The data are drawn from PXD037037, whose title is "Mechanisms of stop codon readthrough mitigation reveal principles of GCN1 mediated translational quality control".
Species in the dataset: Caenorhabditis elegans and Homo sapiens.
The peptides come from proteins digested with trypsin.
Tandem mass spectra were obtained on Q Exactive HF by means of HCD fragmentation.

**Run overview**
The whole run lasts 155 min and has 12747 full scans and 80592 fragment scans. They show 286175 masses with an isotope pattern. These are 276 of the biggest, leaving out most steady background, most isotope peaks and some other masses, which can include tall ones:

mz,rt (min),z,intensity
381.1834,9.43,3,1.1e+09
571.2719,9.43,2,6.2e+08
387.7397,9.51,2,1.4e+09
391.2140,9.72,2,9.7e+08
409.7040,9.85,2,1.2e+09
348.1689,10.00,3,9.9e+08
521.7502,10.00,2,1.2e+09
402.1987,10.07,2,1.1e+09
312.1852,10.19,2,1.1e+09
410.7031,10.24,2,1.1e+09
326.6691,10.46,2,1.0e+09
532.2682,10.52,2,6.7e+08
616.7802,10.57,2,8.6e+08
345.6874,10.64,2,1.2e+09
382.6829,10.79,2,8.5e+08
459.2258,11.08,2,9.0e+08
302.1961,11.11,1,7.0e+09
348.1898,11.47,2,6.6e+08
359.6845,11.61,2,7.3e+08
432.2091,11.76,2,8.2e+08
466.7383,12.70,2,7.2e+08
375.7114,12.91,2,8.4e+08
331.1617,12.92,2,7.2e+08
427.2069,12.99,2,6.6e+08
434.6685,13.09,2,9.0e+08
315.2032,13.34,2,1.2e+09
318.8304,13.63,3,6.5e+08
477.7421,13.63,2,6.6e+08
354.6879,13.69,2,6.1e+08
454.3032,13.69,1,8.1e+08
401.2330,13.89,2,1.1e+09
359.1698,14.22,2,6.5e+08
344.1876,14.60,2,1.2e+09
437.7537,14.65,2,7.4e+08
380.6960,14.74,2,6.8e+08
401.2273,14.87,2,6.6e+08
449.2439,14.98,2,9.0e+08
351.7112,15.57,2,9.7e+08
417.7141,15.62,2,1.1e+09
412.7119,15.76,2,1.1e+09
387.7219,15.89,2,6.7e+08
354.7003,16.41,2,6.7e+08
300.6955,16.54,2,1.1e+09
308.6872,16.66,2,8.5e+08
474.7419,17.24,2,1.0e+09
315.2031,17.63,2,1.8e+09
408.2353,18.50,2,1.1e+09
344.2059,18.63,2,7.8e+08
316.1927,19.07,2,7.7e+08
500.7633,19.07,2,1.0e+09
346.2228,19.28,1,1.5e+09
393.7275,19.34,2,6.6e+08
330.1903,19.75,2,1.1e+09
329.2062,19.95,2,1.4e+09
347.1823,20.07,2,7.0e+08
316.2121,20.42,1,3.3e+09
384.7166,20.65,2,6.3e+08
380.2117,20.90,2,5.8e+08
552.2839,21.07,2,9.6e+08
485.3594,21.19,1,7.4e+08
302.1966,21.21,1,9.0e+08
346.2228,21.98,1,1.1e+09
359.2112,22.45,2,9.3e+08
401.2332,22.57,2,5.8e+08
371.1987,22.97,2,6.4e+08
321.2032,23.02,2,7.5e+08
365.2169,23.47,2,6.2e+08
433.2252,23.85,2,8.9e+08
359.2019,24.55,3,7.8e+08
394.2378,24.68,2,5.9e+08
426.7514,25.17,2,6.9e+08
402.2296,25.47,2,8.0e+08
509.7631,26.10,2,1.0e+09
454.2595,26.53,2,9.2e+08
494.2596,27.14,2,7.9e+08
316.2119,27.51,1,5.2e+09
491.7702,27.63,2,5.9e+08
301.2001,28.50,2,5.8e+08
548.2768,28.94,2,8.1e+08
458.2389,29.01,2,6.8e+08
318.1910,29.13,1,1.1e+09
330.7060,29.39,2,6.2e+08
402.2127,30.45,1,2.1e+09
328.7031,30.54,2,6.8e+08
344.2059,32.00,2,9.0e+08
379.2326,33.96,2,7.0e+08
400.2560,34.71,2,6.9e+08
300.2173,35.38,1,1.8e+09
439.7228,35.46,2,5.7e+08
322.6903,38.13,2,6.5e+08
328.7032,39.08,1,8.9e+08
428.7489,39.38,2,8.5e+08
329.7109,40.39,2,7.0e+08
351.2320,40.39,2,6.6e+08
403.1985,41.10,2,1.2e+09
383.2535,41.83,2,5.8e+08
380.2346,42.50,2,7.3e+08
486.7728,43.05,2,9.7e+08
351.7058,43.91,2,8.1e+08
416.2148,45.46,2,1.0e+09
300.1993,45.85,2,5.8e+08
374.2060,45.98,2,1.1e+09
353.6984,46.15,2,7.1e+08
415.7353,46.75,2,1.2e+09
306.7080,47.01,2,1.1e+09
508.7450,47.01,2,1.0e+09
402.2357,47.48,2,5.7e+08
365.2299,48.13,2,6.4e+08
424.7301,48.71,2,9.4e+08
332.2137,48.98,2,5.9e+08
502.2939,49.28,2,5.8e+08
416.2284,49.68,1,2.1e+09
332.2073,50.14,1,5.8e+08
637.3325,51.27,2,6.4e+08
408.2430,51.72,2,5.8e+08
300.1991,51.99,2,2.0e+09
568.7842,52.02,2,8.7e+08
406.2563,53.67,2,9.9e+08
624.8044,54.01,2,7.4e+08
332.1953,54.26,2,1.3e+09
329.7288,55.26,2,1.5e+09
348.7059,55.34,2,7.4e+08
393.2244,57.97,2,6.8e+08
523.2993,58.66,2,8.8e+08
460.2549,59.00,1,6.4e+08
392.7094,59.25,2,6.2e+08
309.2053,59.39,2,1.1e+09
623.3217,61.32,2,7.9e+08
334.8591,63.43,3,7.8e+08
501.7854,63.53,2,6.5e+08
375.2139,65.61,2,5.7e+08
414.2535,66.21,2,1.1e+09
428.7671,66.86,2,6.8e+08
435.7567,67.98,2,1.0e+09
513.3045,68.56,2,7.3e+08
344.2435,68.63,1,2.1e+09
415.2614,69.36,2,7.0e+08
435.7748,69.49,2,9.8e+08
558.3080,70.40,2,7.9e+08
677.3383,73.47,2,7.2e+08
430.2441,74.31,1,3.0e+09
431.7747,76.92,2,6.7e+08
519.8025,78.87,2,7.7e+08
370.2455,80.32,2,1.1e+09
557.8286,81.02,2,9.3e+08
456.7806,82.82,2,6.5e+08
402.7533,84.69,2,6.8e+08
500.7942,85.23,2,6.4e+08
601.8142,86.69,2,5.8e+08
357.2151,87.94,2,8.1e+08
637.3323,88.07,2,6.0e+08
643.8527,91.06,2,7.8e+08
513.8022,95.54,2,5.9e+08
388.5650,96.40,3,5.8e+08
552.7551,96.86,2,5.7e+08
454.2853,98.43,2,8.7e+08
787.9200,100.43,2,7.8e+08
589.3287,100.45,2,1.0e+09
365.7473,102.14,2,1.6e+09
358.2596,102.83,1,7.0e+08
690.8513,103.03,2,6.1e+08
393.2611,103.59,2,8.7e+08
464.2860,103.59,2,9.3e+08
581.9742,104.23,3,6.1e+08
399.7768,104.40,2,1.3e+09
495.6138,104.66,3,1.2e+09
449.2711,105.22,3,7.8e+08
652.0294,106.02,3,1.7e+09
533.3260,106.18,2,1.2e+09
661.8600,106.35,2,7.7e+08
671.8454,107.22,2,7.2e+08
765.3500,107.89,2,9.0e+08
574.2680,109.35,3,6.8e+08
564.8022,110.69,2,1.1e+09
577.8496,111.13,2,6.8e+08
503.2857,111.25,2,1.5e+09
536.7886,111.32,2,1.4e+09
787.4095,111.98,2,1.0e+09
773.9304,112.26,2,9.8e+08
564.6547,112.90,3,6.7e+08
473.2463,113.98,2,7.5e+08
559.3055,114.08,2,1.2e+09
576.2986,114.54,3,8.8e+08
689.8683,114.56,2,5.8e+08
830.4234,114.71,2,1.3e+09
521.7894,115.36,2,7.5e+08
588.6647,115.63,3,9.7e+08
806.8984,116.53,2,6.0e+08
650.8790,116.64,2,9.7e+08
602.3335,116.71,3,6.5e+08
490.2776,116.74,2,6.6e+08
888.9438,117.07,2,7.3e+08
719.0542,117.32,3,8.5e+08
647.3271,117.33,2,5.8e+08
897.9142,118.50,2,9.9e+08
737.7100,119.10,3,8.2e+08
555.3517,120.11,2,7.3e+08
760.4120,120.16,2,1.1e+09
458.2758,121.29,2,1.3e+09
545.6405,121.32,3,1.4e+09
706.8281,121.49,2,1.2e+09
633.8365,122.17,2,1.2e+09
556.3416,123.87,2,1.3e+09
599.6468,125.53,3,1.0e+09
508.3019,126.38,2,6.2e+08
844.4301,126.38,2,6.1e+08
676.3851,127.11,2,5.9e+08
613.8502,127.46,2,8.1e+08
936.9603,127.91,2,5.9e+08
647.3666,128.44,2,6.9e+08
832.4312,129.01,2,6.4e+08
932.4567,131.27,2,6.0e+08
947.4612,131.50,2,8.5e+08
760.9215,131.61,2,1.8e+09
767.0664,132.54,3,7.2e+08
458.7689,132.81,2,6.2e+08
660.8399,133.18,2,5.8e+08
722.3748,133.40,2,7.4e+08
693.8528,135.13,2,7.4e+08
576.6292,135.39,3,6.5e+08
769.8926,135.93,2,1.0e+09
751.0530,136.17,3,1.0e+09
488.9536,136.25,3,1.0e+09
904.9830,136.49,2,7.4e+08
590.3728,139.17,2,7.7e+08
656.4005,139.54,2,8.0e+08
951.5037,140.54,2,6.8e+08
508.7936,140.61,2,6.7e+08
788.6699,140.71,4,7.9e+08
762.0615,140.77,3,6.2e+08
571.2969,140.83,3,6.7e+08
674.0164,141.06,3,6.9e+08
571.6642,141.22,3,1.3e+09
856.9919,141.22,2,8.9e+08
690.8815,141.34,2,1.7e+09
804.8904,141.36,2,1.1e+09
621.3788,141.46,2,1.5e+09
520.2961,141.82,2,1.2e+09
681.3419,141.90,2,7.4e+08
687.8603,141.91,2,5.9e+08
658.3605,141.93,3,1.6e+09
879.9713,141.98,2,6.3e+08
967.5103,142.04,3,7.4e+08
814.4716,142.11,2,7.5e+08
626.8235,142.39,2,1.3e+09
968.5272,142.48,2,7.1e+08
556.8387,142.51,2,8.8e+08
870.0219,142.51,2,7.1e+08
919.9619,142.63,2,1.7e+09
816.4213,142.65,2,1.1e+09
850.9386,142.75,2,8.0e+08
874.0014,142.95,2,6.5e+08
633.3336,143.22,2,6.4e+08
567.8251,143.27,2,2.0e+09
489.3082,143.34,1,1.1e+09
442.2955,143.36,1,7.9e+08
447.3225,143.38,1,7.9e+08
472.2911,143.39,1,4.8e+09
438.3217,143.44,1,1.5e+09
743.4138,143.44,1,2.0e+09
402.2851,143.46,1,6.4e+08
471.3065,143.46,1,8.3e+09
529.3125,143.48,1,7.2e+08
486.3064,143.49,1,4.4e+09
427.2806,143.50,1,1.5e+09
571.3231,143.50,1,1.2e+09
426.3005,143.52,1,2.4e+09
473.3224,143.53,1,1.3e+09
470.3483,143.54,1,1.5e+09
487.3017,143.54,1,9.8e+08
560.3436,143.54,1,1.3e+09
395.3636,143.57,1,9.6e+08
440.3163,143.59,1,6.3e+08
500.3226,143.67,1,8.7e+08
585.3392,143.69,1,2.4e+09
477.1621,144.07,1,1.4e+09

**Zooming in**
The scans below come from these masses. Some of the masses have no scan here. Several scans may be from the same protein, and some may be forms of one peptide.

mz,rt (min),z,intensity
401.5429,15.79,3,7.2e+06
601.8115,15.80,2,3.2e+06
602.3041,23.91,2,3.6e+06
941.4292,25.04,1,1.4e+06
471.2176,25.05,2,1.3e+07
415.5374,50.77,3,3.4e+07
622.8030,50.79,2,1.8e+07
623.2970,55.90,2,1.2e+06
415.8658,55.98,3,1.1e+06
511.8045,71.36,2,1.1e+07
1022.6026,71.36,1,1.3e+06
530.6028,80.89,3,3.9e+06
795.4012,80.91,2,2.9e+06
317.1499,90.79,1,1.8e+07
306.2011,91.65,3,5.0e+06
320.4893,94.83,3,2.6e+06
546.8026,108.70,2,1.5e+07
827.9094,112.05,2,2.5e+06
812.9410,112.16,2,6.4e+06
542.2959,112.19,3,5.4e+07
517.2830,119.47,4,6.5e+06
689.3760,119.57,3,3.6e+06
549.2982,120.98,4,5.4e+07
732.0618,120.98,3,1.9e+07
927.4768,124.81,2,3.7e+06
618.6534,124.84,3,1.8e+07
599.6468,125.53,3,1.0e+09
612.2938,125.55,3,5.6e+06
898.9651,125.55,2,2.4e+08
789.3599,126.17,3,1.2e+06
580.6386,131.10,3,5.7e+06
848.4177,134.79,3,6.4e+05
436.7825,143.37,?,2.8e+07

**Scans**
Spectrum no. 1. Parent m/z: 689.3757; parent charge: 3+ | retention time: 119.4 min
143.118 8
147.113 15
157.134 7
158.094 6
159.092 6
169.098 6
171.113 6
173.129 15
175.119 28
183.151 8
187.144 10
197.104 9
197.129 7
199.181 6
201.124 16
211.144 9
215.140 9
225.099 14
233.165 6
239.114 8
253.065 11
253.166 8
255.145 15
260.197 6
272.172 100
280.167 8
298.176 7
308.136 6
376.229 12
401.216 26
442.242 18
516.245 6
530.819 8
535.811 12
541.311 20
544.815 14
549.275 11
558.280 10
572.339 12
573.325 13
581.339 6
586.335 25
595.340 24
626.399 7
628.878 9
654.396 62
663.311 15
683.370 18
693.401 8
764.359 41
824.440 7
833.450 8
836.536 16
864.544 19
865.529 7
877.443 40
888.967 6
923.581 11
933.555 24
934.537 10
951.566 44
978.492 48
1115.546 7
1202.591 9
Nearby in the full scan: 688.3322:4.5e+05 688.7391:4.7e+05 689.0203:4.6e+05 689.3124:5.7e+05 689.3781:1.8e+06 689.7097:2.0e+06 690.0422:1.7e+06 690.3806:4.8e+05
Peak labels: y1+ (175.12), y2+ (272.17), y3+ (401.22), y4+ (516.25), y5+ (663.31), y6+ (764.36), y7+ (877.44), y8+ (978.49), y9+ (1115.55), y9++ (558.28), y10+ (1202.59), b4+ (442.24), b5+ (541.31), b6+ (654.40), b7++ (376.23), b9+ (951.57), b10++ (544.82), b11++ (595.34), b15++ (833.45), y1-NH3+ (158.09), y2-NH3+ (255.15), y9-H2O++ (549.28), b2-NH3+ (253.17), b9-H2O+ (933.56), b9-NH3+ (934.54), b10-H2O++ (535.81), b11-H2O++ (586.34), b13-H2O++ (693.40), b16-H2O++ (888.97), a6+ (626.40), precursor-H2O+++ (683.37), int(LS-CO) (173.13), int(LP-CO) (183.15), int(TI-CO) (187.14), int(SH-CO) (197.10), int(TI-H2O) (197.13), int(LS) (201.12), int(LP) (211.14), int(TI) (215.14), int(SH) (225.10), int(HT) (239.11), int(PLS-H2O) (280.17), int(PLS) (298.18)
Shortlist:
* LRGDVLPLSHTITFDEPR: high, 99%

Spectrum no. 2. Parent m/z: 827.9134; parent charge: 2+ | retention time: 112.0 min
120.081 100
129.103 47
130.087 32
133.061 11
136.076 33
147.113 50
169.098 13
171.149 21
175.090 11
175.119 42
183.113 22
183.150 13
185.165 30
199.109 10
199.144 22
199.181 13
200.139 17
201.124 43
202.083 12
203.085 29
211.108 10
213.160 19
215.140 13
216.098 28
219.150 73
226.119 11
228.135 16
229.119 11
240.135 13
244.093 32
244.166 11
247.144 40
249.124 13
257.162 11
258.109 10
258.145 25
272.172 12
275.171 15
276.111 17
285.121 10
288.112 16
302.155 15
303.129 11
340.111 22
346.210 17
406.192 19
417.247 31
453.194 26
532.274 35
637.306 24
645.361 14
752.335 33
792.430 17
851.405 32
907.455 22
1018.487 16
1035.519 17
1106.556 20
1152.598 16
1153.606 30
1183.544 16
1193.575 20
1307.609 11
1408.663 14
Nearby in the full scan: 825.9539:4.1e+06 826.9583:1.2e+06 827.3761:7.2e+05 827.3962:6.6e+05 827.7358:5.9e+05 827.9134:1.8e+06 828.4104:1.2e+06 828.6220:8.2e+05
Peak labels: y1+ (147.11), y2+ (275.17), y3+ (346.21), y4+ (417.25), y5+ (532.27), y6+ (645.36), y7+ (792.43), y8+ (907.46), y9+ (1035.52), y10+ (1106.56), y11+ (1193.58), y12+ (1307.61), y13+ (1408.66), b2+ (247.14), y1-H2O+ (129.10), y1-NH3+ (130.09), y2-H2O+ (257.16), y2-NH3+ (258.15), y9-NH3+ (1018.49), a2+ (219.15), int(DAA) (258.11), int(TNS-H2O) (285.12), int(TNS) (303.13), imm(F) (120.08)
Shortlist:
* VFTNSAQDFIDAAQK: high, 99%

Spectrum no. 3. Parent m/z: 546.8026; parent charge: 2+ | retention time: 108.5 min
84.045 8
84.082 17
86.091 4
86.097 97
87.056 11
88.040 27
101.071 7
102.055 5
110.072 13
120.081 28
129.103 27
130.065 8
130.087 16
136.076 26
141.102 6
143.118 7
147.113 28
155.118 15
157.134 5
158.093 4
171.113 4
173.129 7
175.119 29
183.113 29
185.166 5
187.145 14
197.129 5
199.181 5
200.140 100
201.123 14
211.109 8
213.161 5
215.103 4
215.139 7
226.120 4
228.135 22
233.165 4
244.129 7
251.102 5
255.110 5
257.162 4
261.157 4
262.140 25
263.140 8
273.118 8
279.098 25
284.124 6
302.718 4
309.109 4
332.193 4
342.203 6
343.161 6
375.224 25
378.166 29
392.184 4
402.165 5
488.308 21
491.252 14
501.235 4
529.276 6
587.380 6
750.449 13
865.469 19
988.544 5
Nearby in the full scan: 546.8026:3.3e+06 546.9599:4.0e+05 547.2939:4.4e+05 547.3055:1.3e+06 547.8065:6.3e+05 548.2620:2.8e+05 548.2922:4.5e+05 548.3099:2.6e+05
Peak labels: y1+ (147.11), y2+ (262.14), y3+ (375.22), y4+ (488.31), y5+ (587.38), y7+ (865.47), b2+ (228.14), b3+ (343.16), y1-H2O+ (129.10), y1-NH3+ (130.09), y2-H2O+ (244.13), b2-NH3+ (211.11), a1+ (87.06), a2+ (200.14), int(VL-CO) (185.17), int(VL) (213.16), int(DY-CO) (251.10), int(YV) (263.14), int(DY) (279.10), int(LLD) (342.20), int(DYV) (378.17), int(LDY) (392.18), int(LDYV) (491.25), imm(K-NH3) (84.08), imm(L/I) (86.10), imm(D) (88.04), imm(Y) (136.08)
Shortlist:
* NLDYVLLDK: high, 99%

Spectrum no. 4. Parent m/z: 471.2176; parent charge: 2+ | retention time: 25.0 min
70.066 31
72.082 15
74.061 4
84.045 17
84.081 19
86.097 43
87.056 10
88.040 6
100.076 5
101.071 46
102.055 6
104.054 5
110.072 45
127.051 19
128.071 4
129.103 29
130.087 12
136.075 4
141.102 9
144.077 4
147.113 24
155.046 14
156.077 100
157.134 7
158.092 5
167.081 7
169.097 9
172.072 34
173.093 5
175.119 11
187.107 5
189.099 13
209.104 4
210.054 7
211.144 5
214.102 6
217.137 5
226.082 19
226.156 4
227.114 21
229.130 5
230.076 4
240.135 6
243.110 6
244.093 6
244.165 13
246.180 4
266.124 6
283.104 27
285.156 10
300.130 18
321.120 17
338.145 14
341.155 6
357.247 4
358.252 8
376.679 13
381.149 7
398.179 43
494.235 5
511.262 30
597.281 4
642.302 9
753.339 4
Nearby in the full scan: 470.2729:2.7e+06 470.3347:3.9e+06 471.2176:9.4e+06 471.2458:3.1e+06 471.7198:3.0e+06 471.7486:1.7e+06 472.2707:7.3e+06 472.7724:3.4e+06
Peak labels: y1+ (156.08), y2+ (227.11), y3+ (341.16), y4+ (398.18), y5+ (511.26), y6+ (642.30), b2+ (172.07), b3+ (300.13), y2-H2O+ (209.10), y4-NH3+ (381.15), y5-NH3+ (494.24), y7-NH3+ (753.34), b2-NH3+ (155.05), b3-NH3+ (283.10), a2+ (144.08), int(NQ) (243.11), int(LGN) (285.16), imm(Q-NH3) (84.05), imm(L/I) (86.10), imm(N) (87.06), imm(Q) (101.07), imm(M) (104.05), imm(H) (110.07)
Shortlist:
* GNQMLGNAH: high, 99%

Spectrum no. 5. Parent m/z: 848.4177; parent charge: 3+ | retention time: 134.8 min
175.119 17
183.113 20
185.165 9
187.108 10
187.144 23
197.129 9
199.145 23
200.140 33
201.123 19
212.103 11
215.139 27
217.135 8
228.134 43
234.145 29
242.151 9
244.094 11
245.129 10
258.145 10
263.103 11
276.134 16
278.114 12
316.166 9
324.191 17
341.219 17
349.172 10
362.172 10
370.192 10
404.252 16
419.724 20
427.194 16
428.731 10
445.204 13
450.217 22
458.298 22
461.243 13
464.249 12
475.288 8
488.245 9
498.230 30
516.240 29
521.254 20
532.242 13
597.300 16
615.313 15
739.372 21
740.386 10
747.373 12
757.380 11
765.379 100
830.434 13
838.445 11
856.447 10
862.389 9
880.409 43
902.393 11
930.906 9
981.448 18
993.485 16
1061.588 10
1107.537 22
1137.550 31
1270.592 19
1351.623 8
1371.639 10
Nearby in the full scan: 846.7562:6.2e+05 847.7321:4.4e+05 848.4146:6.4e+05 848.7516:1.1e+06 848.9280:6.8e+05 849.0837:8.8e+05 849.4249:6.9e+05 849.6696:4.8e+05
Peak labels: y2+ (234.15), y3+ (349.17), y4+ (450.22), y5+ (521.25), y7+ (765.38), y8+ (880.41), y9+ (993.49), y10+ (1107.54), y11+ (1270.59), y12+ (1371.64), b2+ (228.13), b3+ (341.22), b9+ (757.38), b10+ (856.45), y7-H2O+ (747.37), y8-H2O+ (862.39), y9-H2O++ (488.25), b3-NH3+ (324.19), b9-H2O+ (739.37), b10-H2O+ (838.45), a2+ (200.14), int(SV) (187.11), int(PF-CO) (217.14), int(LAG) (242.15), int(PF) (245.13), int(SVA) (258.15), int(YN) (278.11), int(PFA) (316.17), int(PFATD) (532.24)
Shortlist:
* QVLAGGSGSVASSATYNIDPFATDSK: high, 99%

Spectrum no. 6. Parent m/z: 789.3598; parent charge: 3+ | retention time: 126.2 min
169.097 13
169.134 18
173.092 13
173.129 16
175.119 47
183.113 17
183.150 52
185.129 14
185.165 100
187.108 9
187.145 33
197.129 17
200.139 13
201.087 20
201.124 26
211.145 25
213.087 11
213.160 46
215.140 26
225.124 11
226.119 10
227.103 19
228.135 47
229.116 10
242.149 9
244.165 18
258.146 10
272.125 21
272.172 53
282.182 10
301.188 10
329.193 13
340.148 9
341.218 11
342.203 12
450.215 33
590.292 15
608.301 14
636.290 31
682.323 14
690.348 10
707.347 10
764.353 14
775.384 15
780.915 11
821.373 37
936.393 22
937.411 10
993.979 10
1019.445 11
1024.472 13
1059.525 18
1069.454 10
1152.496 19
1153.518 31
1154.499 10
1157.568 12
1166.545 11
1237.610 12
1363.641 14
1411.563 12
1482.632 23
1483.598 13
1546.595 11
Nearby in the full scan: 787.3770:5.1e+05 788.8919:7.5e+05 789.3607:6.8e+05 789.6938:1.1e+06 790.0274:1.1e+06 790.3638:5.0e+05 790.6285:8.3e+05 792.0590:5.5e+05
Peak labels: y1+ (175.12), y4+ (450.22), y5+ (636.29), y6+ (764.35), y7+ (821.37), y8+ (936.39), y13+ (1546.60), b2+ (213.16), b3+ (342.20), y12-CH4SO+ (1411.56), a2+ (185.17)
Shortlist:
* IVELDLHANDYM[Oxidation]DGQWGSMR: fairly high, 90%

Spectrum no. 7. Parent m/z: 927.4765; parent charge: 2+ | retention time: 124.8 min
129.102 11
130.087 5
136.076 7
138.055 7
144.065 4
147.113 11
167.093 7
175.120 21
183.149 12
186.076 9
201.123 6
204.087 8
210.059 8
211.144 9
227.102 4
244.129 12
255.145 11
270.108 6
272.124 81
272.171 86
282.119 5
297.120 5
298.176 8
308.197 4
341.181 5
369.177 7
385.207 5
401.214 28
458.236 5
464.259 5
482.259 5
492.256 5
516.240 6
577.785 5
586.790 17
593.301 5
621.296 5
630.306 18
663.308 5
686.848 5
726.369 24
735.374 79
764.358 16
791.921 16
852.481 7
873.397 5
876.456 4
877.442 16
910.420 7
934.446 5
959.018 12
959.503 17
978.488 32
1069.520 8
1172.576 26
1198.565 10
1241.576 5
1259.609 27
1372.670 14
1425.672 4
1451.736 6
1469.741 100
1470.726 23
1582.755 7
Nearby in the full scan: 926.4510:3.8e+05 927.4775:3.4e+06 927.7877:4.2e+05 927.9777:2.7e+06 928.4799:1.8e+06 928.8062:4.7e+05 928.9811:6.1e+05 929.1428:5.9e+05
Against scan 1, the neutral mass is about 212.17 Da lighter. The peaks in common include that scan's y1+, y2+, y3+, y4+, y5+, y6+, y7+ and y8+.
Peak labels: y1+ (175.12), y2+ (272.17), y3+ (401.21), y4+ (516.24), y5+ (663.31), y6+ (764.36), y7+ (877.44), y8+ (978.49), y9+ (1172.58), y9++ (586.79), y10+ (1259.61), y10++ (630.31), y11+ (1372.67), y11++ (686.85), y12+ (1469.74), y12++ (735.37), y13++ (791.92), b3+ (272.12), b4+ (385.21), b5+ (482.26), b8+ (876.46), b14+ (1582.76), y2-NH3+ (255.15), y9-H2O++ (577.79), y10-H2O+ (1241.58), y10-H2O++ (621.30), y12-H2O+ (1451.74), y12-H2O++ (726.37), b9-H2O+ (959.50), a3+ (244.13), int(LP-CO) (183.15), int(LS) (201.12), int(LP) (211.14), int(EP) (227.10), int(SH[Carbamidomethyl]) (282.12), int(PLS) (298.18), int(PLSH[Carbamidomethyl]) (492.26), int(PLSH[Carbamidomethyl]T) (593.30)
Shortlist:
* GDVLPLSH[Carbamidomethyl]TITFDEPR: fairly high, 90%

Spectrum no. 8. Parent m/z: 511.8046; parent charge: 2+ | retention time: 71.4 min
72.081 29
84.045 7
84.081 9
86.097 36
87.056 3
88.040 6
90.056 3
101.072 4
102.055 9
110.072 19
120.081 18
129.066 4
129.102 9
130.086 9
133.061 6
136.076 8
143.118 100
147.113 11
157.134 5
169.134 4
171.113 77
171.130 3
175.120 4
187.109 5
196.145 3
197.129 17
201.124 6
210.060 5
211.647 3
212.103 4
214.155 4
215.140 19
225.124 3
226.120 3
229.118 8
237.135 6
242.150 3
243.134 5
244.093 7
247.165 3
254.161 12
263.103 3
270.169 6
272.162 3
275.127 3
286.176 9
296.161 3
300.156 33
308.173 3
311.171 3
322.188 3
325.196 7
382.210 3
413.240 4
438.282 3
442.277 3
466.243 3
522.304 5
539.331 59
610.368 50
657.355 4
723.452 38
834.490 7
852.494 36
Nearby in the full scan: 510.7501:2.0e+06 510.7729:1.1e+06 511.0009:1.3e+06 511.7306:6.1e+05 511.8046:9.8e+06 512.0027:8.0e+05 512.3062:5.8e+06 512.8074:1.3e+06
Peak labels: y1+ (90.06), y3+ (286.18), y4+ (442.28), y5+ (539.33), y5++ (270.17), y6+ (610.37), y7+ (723.45), y8+ (852.49), b2+ (171.11), b3+ (300.16), b4+ (413.24), b8+ (834.49), y5-NH3+ (522.30), a2+ (143.12), a3+ (272.16), int(PV-CO) (169.13), int(PV) (197.13), int(VE-CO) (201.12), int(EI-CO) (215.14), int(EI-H2O) (225.12), int(VE) (229.12), int(EI) (243.13), int(PR) (254.16), int(IAPR) (438.28), imm(V) (72.08), imm(E-H2O) (84.05), imm(L/I) (86.10), imm(E) (102.06)
Shortlist:
* AVEIAPRPVA: high, 99%

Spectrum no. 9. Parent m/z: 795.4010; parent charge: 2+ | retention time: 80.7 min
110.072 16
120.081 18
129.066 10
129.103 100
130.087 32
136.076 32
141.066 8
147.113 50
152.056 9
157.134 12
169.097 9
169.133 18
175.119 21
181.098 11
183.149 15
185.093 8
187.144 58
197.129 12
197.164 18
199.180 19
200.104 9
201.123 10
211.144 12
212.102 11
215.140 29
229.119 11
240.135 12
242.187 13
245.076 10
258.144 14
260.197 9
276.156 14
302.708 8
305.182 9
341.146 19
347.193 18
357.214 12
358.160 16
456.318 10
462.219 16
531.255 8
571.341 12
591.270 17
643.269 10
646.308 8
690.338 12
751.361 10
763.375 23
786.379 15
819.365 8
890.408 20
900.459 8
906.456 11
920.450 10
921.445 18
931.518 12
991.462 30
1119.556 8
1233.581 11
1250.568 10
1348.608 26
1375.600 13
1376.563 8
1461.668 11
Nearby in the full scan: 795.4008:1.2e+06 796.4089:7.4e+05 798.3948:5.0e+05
Peak labels: y1+ (147.11), y2+ (276.16), y3+ (347.19), y4+ (462.22), y5+ (591.27), y6+ (690.34), y7+ (819.37), y8+ (890.41), y9+ (991.46), y11+ (1233.58), y12+ (1348.61), y13+ (1461.67), b2+ (242.19), b3+ (357.21), b8+ (900.46), y1-H2O+ (129.10), y1-NH3+ (130.09), y2-H2O+ (258.14), precursor-H2O++ (786.38), int(IDE) (358.16)
Shortlist:
* KIDEITAEVEDAEK: high, 99%

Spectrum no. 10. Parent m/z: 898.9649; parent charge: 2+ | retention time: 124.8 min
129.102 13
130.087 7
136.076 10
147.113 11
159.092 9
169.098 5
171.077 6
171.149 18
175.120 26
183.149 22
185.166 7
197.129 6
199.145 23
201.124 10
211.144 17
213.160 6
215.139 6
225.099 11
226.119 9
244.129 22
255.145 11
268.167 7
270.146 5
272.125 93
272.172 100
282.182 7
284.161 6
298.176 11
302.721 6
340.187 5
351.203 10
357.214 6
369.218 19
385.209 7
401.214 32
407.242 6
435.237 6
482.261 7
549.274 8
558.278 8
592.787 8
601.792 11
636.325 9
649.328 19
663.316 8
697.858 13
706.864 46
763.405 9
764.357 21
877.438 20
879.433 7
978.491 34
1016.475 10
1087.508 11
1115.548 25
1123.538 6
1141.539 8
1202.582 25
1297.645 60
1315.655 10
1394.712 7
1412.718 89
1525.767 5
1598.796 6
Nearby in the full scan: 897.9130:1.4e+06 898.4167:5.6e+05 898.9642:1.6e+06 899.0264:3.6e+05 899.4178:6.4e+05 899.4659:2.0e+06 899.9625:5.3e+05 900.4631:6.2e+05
Against scan 7, the neutral mass is about 57.02 Da lighter. Recurring here: that scan's b5+, y1+, y2+, y3+, y5+, y6+, y7+ and y8+. Moved by the same mass, divided by the ion's charge: scan 7's y9+ to 1115.55, y9++ to 558.28, y10+ to 1202.58, y10++ to 601.79, y11+ to 1315.66.
Peak labels: y1+ (175.12), y2+ (272.17), y3+ (401.21), y5+ (663.32), y6+ (764.36), y7+ (877.44), y8+ (978.49), y9+ (1115.55), y9++ (558.28), y10+ (1202.58), y10++ (601.79), y11+ (1315.66), y12+ (1412.72), y12++ (706.86), y13++ (763.41), b3+ (272.13), b4+ (385.21), b5+ (482.26), b14+ (1525.77), y2-NH3+ (255.15), y9-H2O++ (549.27), y10-H2O++ (592.79), y11-H2O+ (1297.65), y11-H2O++ (649.33), y12-H2O+ (1394.71), y12-H2O++ (697.86), a3+ (244.13), a4+ (357.21), int(LP-CO) (183.15), int(VL-CO) (185.17), int(TI-H2O) (197.13), int(LS) (201.12), int(LP) (211.14), int(VL) (213.16), int(TI) (215.14), int(SH) (225.10), int(PLS) (298.18), int(PLSH) (435.24)
Shortlist:
* GDVLPLSHTITFDEPR: high, 99%

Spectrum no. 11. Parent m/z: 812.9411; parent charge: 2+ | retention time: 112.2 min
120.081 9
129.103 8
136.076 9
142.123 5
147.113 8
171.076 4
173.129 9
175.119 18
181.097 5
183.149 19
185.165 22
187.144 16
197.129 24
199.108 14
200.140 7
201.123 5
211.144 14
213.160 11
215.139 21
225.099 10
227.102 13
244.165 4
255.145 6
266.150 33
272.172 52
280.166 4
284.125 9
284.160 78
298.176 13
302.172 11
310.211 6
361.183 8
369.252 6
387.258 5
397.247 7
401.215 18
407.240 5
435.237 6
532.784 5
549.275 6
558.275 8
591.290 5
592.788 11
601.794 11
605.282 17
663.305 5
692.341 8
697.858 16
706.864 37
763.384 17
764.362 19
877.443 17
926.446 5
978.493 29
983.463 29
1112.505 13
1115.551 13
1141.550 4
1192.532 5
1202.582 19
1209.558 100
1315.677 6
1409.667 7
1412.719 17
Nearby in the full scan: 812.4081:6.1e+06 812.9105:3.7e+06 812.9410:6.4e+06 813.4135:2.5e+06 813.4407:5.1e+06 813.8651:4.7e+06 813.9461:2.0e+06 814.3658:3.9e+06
Compared with scan 10, the neutral mass is about 172.05 Da lighter. Recurring here: scan 10's y8+, y9+, y9++, y10+, y10++, y11+, y12+ and y12++. Shifted by that mass: that scan's b4+ to 213.16 (b2+ here), b5+ to 310.21 (b3+ here).
Peak labels: y1+ (175.12), y2+ (272.17), y3+ (401.22), y5+ (663.31), y6+ (764.36), y7+ (877.44), y8+ (978.49), y9+ (1115.55), y9++ (558.28), y10+ (1202.58), y10++ (601.79), y11+ (1315.68), y12+ (1412.72), y12++ (706.86), b2+ (213.16), b3+ (310.21), y2-NH3+ (255.15), y9-H2O++ (549.28), y10-H2O++ (592.79), y12-H2O++ (697.86), a2+ (185.17), int(PLS-H2O) (280.17), int(PLS) (298.18), int(PLSH) (435.24), imm(F) (120.08)
Shortlist:
* VLPLSHTITFDEPR: high, 99%

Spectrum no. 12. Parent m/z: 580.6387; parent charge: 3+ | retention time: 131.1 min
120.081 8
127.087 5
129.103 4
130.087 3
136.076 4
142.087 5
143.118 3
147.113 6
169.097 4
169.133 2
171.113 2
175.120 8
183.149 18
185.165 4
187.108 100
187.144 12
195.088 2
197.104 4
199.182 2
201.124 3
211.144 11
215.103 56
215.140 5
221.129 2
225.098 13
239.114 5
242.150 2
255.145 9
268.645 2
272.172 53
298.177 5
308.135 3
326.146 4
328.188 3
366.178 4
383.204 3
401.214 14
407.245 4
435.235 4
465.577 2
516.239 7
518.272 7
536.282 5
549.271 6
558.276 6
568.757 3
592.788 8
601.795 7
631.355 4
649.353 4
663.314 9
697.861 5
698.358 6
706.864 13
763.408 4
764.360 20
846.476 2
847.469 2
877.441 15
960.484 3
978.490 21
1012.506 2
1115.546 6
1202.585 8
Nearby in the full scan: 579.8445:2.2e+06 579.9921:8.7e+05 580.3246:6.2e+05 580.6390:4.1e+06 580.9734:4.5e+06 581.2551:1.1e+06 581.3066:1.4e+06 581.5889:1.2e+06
Relative to scan 10, this peptide measures about 57.02 Da lighter. Recurring here: scan 10's y7+, y8+, y9+, y9++, y10+, y10++, y12++ and y13++. Moved by the same mass: that scan's b3+ to 215.10 (b2+ here), b4+ to 328.19 (b3+ here).
Peak labels: y1+ (175.12), y2+ (272.17), y3+ (401.21), y4+ (516.24), y5+ (663.31), y6+ (764.36), y7+ (877.44), y8+ (978.49), y9+ (1115.55), y9++ (558.28), y10+ (1202.59), y10++ (601.80), y12++ (706.86), y13++ (763.41), b2+ (215.10), b3+ (328.19), y2-NH3+ (255.15), y3-H2O+ (383.20), y8-H2O+ (960.48), y9-H2O++ (549.27), y10-H2O++ (592.79), y12-H2O++ (697.86), y12-NH3++ (698.36), a2+ (187.11), int(LP-CO) (183.15), int(TI-CO) (187.14), int(SH-CO) (197.10), int(LS) (201.12), int(LP) (211.14), int(TI) (215.14), int(SH) (225.10), int(HT) (239.11), int(PLS) (298.18), int(SHT-H2O) (308.14), int(SHT) (326.15), int(PLSH) (435.24), int(PLSHT) (536.28), imm(F) (120.08)
Shortlist:
* DVLPLSHTITFDEPR: high, 99%

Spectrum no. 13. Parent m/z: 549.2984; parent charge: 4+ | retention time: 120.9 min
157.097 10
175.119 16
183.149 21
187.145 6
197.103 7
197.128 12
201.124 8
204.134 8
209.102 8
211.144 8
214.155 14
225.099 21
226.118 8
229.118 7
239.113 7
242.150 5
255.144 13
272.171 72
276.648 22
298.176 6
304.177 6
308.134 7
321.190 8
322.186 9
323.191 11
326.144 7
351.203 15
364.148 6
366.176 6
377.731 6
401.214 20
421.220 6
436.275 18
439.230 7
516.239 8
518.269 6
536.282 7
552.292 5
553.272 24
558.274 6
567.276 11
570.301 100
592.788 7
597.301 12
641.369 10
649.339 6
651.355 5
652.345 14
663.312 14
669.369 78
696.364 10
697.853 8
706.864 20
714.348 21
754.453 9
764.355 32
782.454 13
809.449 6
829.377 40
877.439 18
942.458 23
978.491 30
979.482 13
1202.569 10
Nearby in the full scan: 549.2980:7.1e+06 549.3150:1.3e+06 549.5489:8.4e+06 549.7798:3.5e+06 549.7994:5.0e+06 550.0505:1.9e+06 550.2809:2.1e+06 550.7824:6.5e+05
Compared with scan 1, the neutral mass is about 128.06 Da heavier. Shared peaks include scan 1's y2+, y3+, y4+, y5+, y6+, y7+, y8+ and y9++. Shifted by that mass: that scan's b4+ to 570.30 (b5+ here), b5+ to 669.37 (b6+ here), b6+ to 782.45 (b7+ here).
Peak labels: y1+ (175.12), y2+ (272.17), y3+ (401.21), y4+ (516.24), y5+ (663.31), y6+ (764.36), y7+ (877.44), y7++ (439.23), y8+ (978.49), y9++ (558.27), y12++ (706.86), b2+ (242.15), b5+ (570.30), b6+ (669.37), b7+ (782.45), y2-NH3+ (255.14), y10-H2O++ (592.79), y12-H2O++ (697.85), b5-H2O+ (552.29), b5-NH3+ (553.27), b5-H2O++ (276.65), b6-H2O+ (651.36), b6-NH3+ (652.35), a2+ (214.16), a7+ (754.45), int(LP-CO) (183.15), int(SH-CO) (197.10), int(LS) (201.12), int(LP) (211.14), int(SH) (225.10), int(HT) (239.11), int(PLS) (298.18), int(SHT-H2O) (308.13), int(SHT) (326.14), int(TFD) (364.15), int(PLSHT) (536.28)
Shortlist:
* QLRGDVLPLSHTITFDEPR: high, 99%

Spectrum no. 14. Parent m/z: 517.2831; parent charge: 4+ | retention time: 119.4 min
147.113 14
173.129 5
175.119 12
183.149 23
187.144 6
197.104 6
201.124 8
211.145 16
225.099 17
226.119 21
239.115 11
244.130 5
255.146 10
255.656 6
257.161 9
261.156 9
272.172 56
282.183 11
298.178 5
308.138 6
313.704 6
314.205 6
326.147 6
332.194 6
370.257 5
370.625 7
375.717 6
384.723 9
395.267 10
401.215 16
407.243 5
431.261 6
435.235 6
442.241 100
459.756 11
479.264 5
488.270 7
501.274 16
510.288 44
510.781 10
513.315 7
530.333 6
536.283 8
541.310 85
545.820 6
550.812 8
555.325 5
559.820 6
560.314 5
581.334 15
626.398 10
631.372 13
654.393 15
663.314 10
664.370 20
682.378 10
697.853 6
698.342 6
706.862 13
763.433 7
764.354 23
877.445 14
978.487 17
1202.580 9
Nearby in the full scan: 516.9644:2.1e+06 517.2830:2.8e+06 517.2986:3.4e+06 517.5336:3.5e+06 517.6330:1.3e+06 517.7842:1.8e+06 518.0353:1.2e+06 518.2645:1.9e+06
Same neutral mass as scan 1, at another charge and at about the same time. Recurring here: scan 1's y1+, y2+, y3+, y5+, y6+, y7+, y8+ and y10+.
Peak labels: y1+ (175.12), y2+ (272.17), y3+ (401.22), y5+ (663.31), y6+ (764.35), y7+ (877.45), y8+ (978.49), y10+ (1202.58), y12++ (706.86), b4+ (442.24), b5+ (541.31), b6+ (654.39), y2-NH3+ (255.15), y12-H2O++ (697.85), y12-NH3++ (698.34), a5+ (513.32), a6+ (626.40), int(LS-CO) (173.13), int(LP-CO) (183.15), int(SH-CO) (197.10), int(LS) (201.12), int(LP) (211.15), int(SH) (225.10), int(HT) (239.12), int(PLS) (298.18), int(SHT-H2O) (308.14), int(SHT) (326.15), int(PLSH) (435.24), int(PLSHT) (536.28)
Shortlist:
* LRGDVLPLSHTITFDEPR: high, 99%

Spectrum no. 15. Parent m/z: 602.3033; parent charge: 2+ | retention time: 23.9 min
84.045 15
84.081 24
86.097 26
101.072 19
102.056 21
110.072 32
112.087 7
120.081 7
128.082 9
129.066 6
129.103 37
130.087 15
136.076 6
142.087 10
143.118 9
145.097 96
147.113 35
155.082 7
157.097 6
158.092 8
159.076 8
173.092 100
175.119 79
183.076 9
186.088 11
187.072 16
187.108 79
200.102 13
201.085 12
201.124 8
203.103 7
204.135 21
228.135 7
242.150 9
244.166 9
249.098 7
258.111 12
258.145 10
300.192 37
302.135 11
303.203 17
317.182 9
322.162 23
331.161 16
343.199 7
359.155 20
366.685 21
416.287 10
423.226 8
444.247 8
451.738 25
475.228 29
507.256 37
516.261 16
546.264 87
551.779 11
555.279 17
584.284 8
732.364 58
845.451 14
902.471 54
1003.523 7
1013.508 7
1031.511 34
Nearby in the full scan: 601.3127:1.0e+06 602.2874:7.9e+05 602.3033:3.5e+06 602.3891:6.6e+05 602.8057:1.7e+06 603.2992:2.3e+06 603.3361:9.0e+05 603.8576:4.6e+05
Peak labels: y1+ (175.12), y4+ (475.23), y5+ (546.26), y6+ (732.36), y6++ (366.69), y7+ (845.45), y7++ (423.23), y8+ (902.47), y8++ (451.74), y9+ (1031.51), y9++ (516.26), y10++ (551.78), b2+ (173.09), b3+ (302.14), b4+ (359.16), y1-NH3+ (158.09), y9-H2O+ (1013.51), y9-H2O++ (507.26), b2-H2O+ (155.08), a2+ (145.10), a4+ (331.16), int(EG-CO) (159.08), int(AE-H2O) (183.08), int(AN) (186.09), int(EG) (187.07), int(AE) (201.09), int(AEG) (258.11), int(K[Carboxymethyl]A) (258.15), int(LK[Carboxymethyl]) (300.19), imm(E-H2O) (84.05), imm(L/I) (86.10), imm(E) (102.06), imm(R-NH3) (112.09)
Shortlist:
* TAEGLK[Carboxymethyl]ANADR: medium, 75%
* something else: very low, 25%

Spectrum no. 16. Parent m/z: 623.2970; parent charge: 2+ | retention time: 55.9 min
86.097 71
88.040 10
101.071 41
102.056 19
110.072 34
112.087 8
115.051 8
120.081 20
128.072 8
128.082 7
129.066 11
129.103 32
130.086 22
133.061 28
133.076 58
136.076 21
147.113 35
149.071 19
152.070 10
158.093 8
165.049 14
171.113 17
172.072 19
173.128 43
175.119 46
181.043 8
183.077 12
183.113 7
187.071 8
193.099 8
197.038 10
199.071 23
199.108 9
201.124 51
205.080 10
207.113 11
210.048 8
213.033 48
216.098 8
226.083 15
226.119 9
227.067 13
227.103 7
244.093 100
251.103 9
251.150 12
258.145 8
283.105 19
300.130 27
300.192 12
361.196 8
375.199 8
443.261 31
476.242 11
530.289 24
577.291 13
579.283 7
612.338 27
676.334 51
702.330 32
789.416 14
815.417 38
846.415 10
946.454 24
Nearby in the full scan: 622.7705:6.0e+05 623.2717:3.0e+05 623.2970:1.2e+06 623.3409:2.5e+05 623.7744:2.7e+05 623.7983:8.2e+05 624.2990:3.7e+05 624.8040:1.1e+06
Relative to scan 4, the neutral mass is about 304.16 Da heavier. Shared peaks include that scan's b2+ and b3+. Moved by the same mass: scan 4's y4+ to 702.33 (y6+ here), y5+ to 815.42 (y7+ here), y6+ to 946.45 (y8+ here).
Peak labels: y1+ (175.12), y4+ (530.29), y6+ (702.33), y7+ (815.42), y8+ (946.45), b2+ (172.07), b3+ (300.13), y1-NH3+ (158.09), b3-NH3+ (283.11), int(GN[Deamidated]A) (244.09), imm(L/I) (86.10), imm(Q) (101.07), imm(H) (110.07), imm(R-NH3) (112.09), imm(F) (120.08)
Shortlist:
* GNQMLGN[Deamidated]AHFR: high, 98%

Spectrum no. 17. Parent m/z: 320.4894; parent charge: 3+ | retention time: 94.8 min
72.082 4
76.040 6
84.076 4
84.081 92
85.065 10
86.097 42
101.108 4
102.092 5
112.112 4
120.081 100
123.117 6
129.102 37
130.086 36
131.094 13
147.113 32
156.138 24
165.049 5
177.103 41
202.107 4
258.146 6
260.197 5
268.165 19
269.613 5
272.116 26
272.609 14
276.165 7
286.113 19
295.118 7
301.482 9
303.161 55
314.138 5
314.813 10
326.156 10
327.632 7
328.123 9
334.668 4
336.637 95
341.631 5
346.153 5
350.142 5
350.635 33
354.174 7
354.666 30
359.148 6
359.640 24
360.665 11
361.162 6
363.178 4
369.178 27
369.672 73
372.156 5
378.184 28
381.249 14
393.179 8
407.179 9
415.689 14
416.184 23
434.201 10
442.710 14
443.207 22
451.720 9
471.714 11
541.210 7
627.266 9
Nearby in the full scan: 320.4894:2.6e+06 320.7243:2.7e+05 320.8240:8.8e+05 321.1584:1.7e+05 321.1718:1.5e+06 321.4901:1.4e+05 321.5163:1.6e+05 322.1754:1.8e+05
Peak labels: y1+ (147.11), y2+ (260.20), y5++ (334.67), y6++ (378.18), y7++ (451.72), y7+++ (301.48), y1-H2O+ (129.10), y1-NH3+ (130.09), y4-NH3++ (269.61), y5-NH3++ (326.16), y6-H2O++ (369.18), y6-NH3++ (369.67), y7-H2O++ (442.71), y7-NH3++ (443.21), a2+ (177.10), precursor-NH3+++ (314.81), imm(K-NH3) (84.08), imm(L/I) (86.10), imm(K) (101.11), imm(F) (120.08)
Shortlist:
* GFSLQELK plus a calcium ion in place of two protons (+37.947 Da), site not determined: fairly high, 90%

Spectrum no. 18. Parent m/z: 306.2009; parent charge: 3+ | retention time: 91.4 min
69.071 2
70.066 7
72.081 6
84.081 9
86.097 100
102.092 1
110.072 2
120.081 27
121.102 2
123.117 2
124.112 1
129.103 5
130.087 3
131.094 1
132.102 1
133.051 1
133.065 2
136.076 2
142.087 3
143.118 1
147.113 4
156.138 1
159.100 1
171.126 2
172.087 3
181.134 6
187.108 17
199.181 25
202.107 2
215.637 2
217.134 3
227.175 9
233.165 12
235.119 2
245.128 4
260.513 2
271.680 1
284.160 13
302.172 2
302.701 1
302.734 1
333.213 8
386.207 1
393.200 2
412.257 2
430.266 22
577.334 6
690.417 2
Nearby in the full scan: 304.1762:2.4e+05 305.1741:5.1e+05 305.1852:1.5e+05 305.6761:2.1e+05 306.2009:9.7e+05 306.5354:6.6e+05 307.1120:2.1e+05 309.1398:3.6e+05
Peak labels: y1+ (147.11), y2+ (333.21), y3+ (430.27), y3++ (215.64), y4+ (577.33), y5+ (690.42), b2+ (227.18), y1-H2O+ (129.10), y1-NH3+ (130.09), y3-H2O+ (412.26), a2+ (199.18), int(FP-CO) (217.13), int(FP) (245.13), int(PK[Carboxymethyl]) (284.16), imm(P) (70.07), imm(K-NH3) (84.08), imm(L/I) (86.10), imm(F) (120.08)
Shortlist:
* LILFPK[Carboxymethyl]K: medium, 75%
* something else: very low, 25%

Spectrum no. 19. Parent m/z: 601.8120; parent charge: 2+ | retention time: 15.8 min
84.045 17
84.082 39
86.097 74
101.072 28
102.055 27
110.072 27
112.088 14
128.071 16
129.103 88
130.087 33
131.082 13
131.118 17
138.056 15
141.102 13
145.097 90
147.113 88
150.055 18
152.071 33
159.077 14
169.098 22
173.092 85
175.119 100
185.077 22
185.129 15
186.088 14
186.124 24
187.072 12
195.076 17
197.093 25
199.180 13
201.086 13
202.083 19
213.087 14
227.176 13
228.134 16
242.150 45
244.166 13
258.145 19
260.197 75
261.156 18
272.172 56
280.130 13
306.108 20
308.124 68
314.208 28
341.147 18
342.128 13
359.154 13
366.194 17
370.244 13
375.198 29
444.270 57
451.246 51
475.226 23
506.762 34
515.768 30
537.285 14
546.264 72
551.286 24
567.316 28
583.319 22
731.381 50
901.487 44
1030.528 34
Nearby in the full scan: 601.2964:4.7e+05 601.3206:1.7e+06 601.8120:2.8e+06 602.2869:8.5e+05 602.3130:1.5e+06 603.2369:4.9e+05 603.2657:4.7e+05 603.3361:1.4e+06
Peak labels: y1+ (175.12), y4+ (475.23), y5+ (546.26), y6+ (731.38), y6++ (366.19), y8+ (901.49), y8++ (451.25), y9+ (1030.53), y9++ (515.77), y10++ (551.29), b2+ (173.09), b4+ (359.15), y9-H2O++ (506.76), b4-H2O+ (341.15), a2+ (145.10), int(LK[Carbamidomethyl]A) (370.24), imm(E-H2O) (84.05), imm(L/I) (86.10), imm(E) (102.06), imm(R-NH3) (112.09)
Shortlist:
* TAEGLK[Carbamidomethyl]ANADR: fairly high, 90%

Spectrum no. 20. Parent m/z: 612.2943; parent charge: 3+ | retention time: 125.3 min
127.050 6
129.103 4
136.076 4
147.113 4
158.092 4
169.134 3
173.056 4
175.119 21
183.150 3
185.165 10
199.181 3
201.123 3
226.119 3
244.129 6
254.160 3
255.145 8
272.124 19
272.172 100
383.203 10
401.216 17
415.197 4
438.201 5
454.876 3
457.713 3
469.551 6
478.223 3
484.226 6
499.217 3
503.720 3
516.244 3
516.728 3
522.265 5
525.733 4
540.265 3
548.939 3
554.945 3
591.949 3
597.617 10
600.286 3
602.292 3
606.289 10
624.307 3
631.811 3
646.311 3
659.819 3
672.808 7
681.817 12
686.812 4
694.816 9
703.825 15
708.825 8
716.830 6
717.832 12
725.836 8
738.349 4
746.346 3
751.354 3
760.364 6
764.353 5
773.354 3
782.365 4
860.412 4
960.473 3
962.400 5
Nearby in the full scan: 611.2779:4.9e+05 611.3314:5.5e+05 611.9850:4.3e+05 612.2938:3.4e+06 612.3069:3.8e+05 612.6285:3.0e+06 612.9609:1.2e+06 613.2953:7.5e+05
Peak labels: none made
Shortlist: none found

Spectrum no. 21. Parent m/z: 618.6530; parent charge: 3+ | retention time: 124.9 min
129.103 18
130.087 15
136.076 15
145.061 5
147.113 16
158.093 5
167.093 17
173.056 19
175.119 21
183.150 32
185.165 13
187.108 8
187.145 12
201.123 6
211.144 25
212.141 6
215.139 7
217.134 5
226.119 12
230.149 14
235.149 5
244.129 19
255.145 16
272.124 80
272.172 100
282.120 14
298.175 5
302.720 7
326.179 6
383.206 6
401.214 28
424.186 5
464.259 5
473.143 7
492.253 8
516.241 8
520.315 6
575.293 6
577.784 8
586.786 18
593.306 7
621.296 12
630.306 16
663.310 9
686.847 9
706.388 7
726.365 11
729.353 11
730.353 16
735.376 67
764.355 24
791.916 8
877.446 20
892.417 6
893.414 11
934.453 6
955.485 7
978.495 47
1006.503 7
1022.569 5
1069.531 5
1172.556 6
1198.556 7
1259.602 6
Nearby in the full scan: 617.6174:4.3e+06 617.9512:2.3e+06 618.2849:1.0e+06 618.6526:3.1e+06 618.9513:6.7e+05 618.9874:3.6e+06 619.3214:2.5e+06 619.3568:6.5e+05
Same neutral mass as scan 7, at another charge and at about the same time. Recurring here: that scan's y7+, y8+, y9++, y10+, y10++, y11++, y12++ and y13++.
Peak labels: y1+ (175.12), y2+ (272.17), y3+ (401.21), y4+ (516.24), y5+ (663.31), y6+ (764.36), y7+ (877.45), y8+ (978.50), y9++ (586.79), y10+ (1259.60), y10++ (630.31), y11++ (686.85), y12++ (735.38), y13++ (791.92), b2+ (173.06), b3+ (272.12), y1-NH3+ (158.09), y2-NH3+ (255.15), y3-H2O+ (383.21), y9-H2O++ (577.78), y10-H2O++ (621.30), y12-H2O++ (726.37), a2+ (145.06), a3+ (244.13), int(LP-CO) (183.15), int(TI-CO) (187.15), int(LS) (201.12), int(LP) (211.14), int(TI) (215.14), int(SH[Carbamidomethyl]) (282.12), int(PLS) (298.18), int(PLSH[Carbamidomethyl]) (492.25), int(PLSH[Carbamidomethyl]T) (593.31), int(PLSH[Carbamidomethyl]TI) (706.39)
Shortlist:
* GDVLPLSH[Carbamidomethyl]TITFDEPR: fairly high, 90%

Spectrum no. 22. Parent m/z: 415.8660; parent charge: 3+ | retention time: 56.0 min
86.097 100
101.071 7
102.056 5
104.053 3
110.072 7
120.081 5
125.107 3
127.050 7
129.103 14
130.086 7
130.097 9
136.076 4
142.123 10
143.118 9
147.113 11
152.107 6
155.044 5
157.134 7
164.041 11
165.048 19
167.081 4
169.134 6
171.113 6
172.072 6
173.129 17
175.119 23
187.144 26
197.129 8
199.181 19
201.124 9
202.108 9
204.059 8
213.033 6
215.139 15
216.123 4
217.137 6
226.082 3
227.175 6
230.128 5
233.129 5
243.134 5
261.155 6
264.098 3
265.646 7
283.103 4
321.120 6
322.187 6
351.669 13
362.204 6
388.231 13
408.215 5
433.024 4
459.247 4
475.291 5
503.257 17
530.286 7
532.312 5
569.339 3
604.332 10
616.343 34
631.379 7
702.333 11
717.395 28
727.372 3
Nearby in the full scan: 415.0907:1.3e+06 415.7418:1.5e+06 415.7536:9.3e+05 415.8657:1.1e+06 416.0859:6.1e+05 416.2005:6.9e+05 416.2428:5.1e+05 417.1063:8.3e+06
Same neutral mass as scan 16, at another charge and at about the same time. The peaks in common include scan 16's b2+, y1+, y4+ and y6+.
Peak labels: y1+ (175.12), y2+ (322.19), y3+ (459.25), y3++ (230.13), y4+ (530.29), y4++ (265.65), y6+ (702.33), y6++ (351.67), y7++ (408.22), b2+ (172.07), b2-NH3+ (155.04), b3-NH3+ (283.10), imm(L/I) (86.10), imm(Q) (101.07), imm(M) (104.05), imm(H) (110.07), imm(F) (120.08)
Shortlist:
* GNQMLGN[Deamidated]AHFR: high, 98%

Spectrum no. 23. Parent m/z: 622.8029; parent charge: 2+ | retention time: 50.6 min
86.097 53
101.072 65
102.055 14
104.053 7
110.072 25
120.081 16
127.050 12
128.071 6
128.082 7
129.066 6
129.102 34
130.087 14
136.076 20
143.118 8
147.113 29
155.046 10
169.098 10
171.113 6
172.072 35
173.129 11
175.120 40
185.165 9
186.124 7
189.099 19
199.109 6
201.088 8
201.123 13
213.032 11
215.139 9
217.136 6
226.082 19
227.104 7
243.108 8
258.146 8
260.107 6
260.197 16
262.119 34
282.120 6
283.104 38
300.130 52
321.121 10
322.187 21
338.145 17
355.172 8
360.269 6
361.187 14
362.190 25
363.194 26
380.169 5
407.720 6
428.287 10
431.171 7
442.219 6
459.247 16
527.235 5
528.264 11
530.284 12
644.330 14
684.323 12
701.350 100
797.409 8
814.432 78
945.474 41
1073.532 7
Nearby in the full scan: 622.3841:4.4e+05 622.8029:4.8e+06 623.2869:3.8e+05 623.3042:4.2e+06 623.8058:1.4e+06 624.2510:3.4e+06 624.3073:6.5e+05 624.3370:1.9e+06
Compared with scan 22, this peptide measures about 0.98 Da lighter. The peaks in common include that scan's b2+, y1+, y2+, y3+ and y4+. Moved by the same mass, divided by the ion's charge: scan 22's y6+ to 701.35, y7++ to 407.72.
Peak labels: y1+ (175.12), y2+ (322.19), y3+ (459.25), y4+ (530.28), y5+ (644.33), y6+ (701.35), y7+ (814.43), y7++ (407.72), y8+ (945.47), y9+ (1073.53), b2+ (172.07), b3+ (300.13), b4+ (431.17), y3-NH3+ (442.22), y6-NH3+ (684.32), y7-NH3+ (797.41), b2-NH3+ (155.05), b3-H2O+ (282.12), b3-NH3+ (283.10), int(LG-CO) (143.12), int(LG) (171.11), int(NQ) (243.11), int(QM) (260.11), int(GNAH) (380.17), imm(L/I) (86.10), imm(Q) (101.07), imm(M) (104.05), imm(H) (110.07), imm(F) (120.08)
Shortlist:
* GNQMLGNAHFR: high, 99%

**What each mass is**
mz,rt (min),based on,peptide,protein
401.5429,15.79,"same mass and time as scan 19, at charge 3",TAEGLK[Carbamidomethyl]ANADR,rpl-13
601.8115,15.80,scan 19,TAEGLK[Carbamidomethyl]ANADR,rpl-13
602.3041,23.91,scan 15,TAEGLK[Carboxymethyl]ANADR (uncertain),"rpl-13, if the peptide is right"
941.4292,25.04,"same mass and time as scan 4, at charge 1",GNQMLGNAH,rpl-13
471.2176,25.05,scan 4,GNQMLGNAH,rpl-13
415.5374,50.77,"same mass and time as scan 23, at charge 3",GNQMLGNAHFR,rpl-13
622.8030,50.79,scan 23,GNQMLGNAHFR,rpl-13
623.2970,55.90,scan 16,GNQMLGN[Deamidated]AHFR,rpl-13
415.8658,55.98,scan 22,GNQMLGN[Deamidated]AHFR,rpl-13
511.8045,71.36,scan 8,AVEIAPRPVA,rpl-13
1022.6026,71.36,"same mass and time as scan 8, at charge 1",AVEIAPRPVA,rpl-13
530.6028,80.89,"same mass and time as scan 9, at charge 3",KIDEITAEVEDAEK,rpn-7
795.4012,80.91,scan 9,KIDEITAEVEDAEK,rpn-7
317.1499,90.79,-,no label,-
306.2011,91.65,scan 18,LILFPK[Carboxymethyl]K (uncertain),"rpl-13, if the peptide is right"
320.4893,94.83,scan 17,GFSLQELK + a calcium ion in place of two protons (+37.947 Da) (site open),rpl-13
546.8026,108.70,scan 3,NLDYVLLDK,fasn-1
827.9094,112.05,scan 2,VFTNSAQDFIDAAQK,sin-3
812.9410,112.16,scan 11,VLPLSHTITFDEPR,rpl-13
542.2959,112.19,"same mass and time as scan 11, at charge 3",VLPLSHTITFDEPR,rpl-13
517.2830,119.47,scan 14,LRGDVLPLSHTITFDEPR,rpl-13
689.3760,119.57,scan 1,LRGDVLPLSHTITFDEPR,rpl-13
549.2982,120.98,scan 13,QLRGDVLPLSHTITFDEPR,rpl-13
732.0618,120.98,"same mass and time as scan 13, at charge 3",QLRGDVLPLSHTITFDEPR,rpl-13
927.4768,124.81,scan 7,GDVLPLSH[Carbamidomethyl]TITFDEPR,rpl-13
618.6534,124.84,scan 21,GDVLPLSH[Carbamidomethyl]TITFDEPR,rpl-13
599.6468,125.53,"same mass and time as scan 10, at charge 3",GDVLPLSHTITFDEPR,rpl-13
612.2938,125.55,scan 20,no label,-
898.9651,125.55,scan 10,GDVLPLSHTITFDEPR,rpl-13
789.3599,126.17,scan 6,IVELDLHANDYM[Oxidation]DGQWGSMR,fasn-1
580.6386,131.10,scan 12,DVLPLSHTITFDEPR,rpl-13
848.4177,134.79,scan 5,QVLAGGSGSVASSATYNIDPFATDSK,fasn-1
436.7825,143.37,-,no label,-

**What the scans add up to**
- Scans 1, 4, 7, 8, 10, 11, 12, 13, 14, 16, 17, 19, 21, 22 and 23: 10 peptides of Large ribosomal subunit protein eL13 (rpl-13, P91128). These scans cover residues 5-15, 43-52, 75-82, 106-116 and 149-167 of its 207 residues. Scans 15 and 18 may belong here too.
- Scans 3, 5 and 6: 3 peptides of Fatty acid synthase (fasn-1, P91871). These scans cover residues 894-919, 1380-1388 and 1581-1600 of its 2613 residues.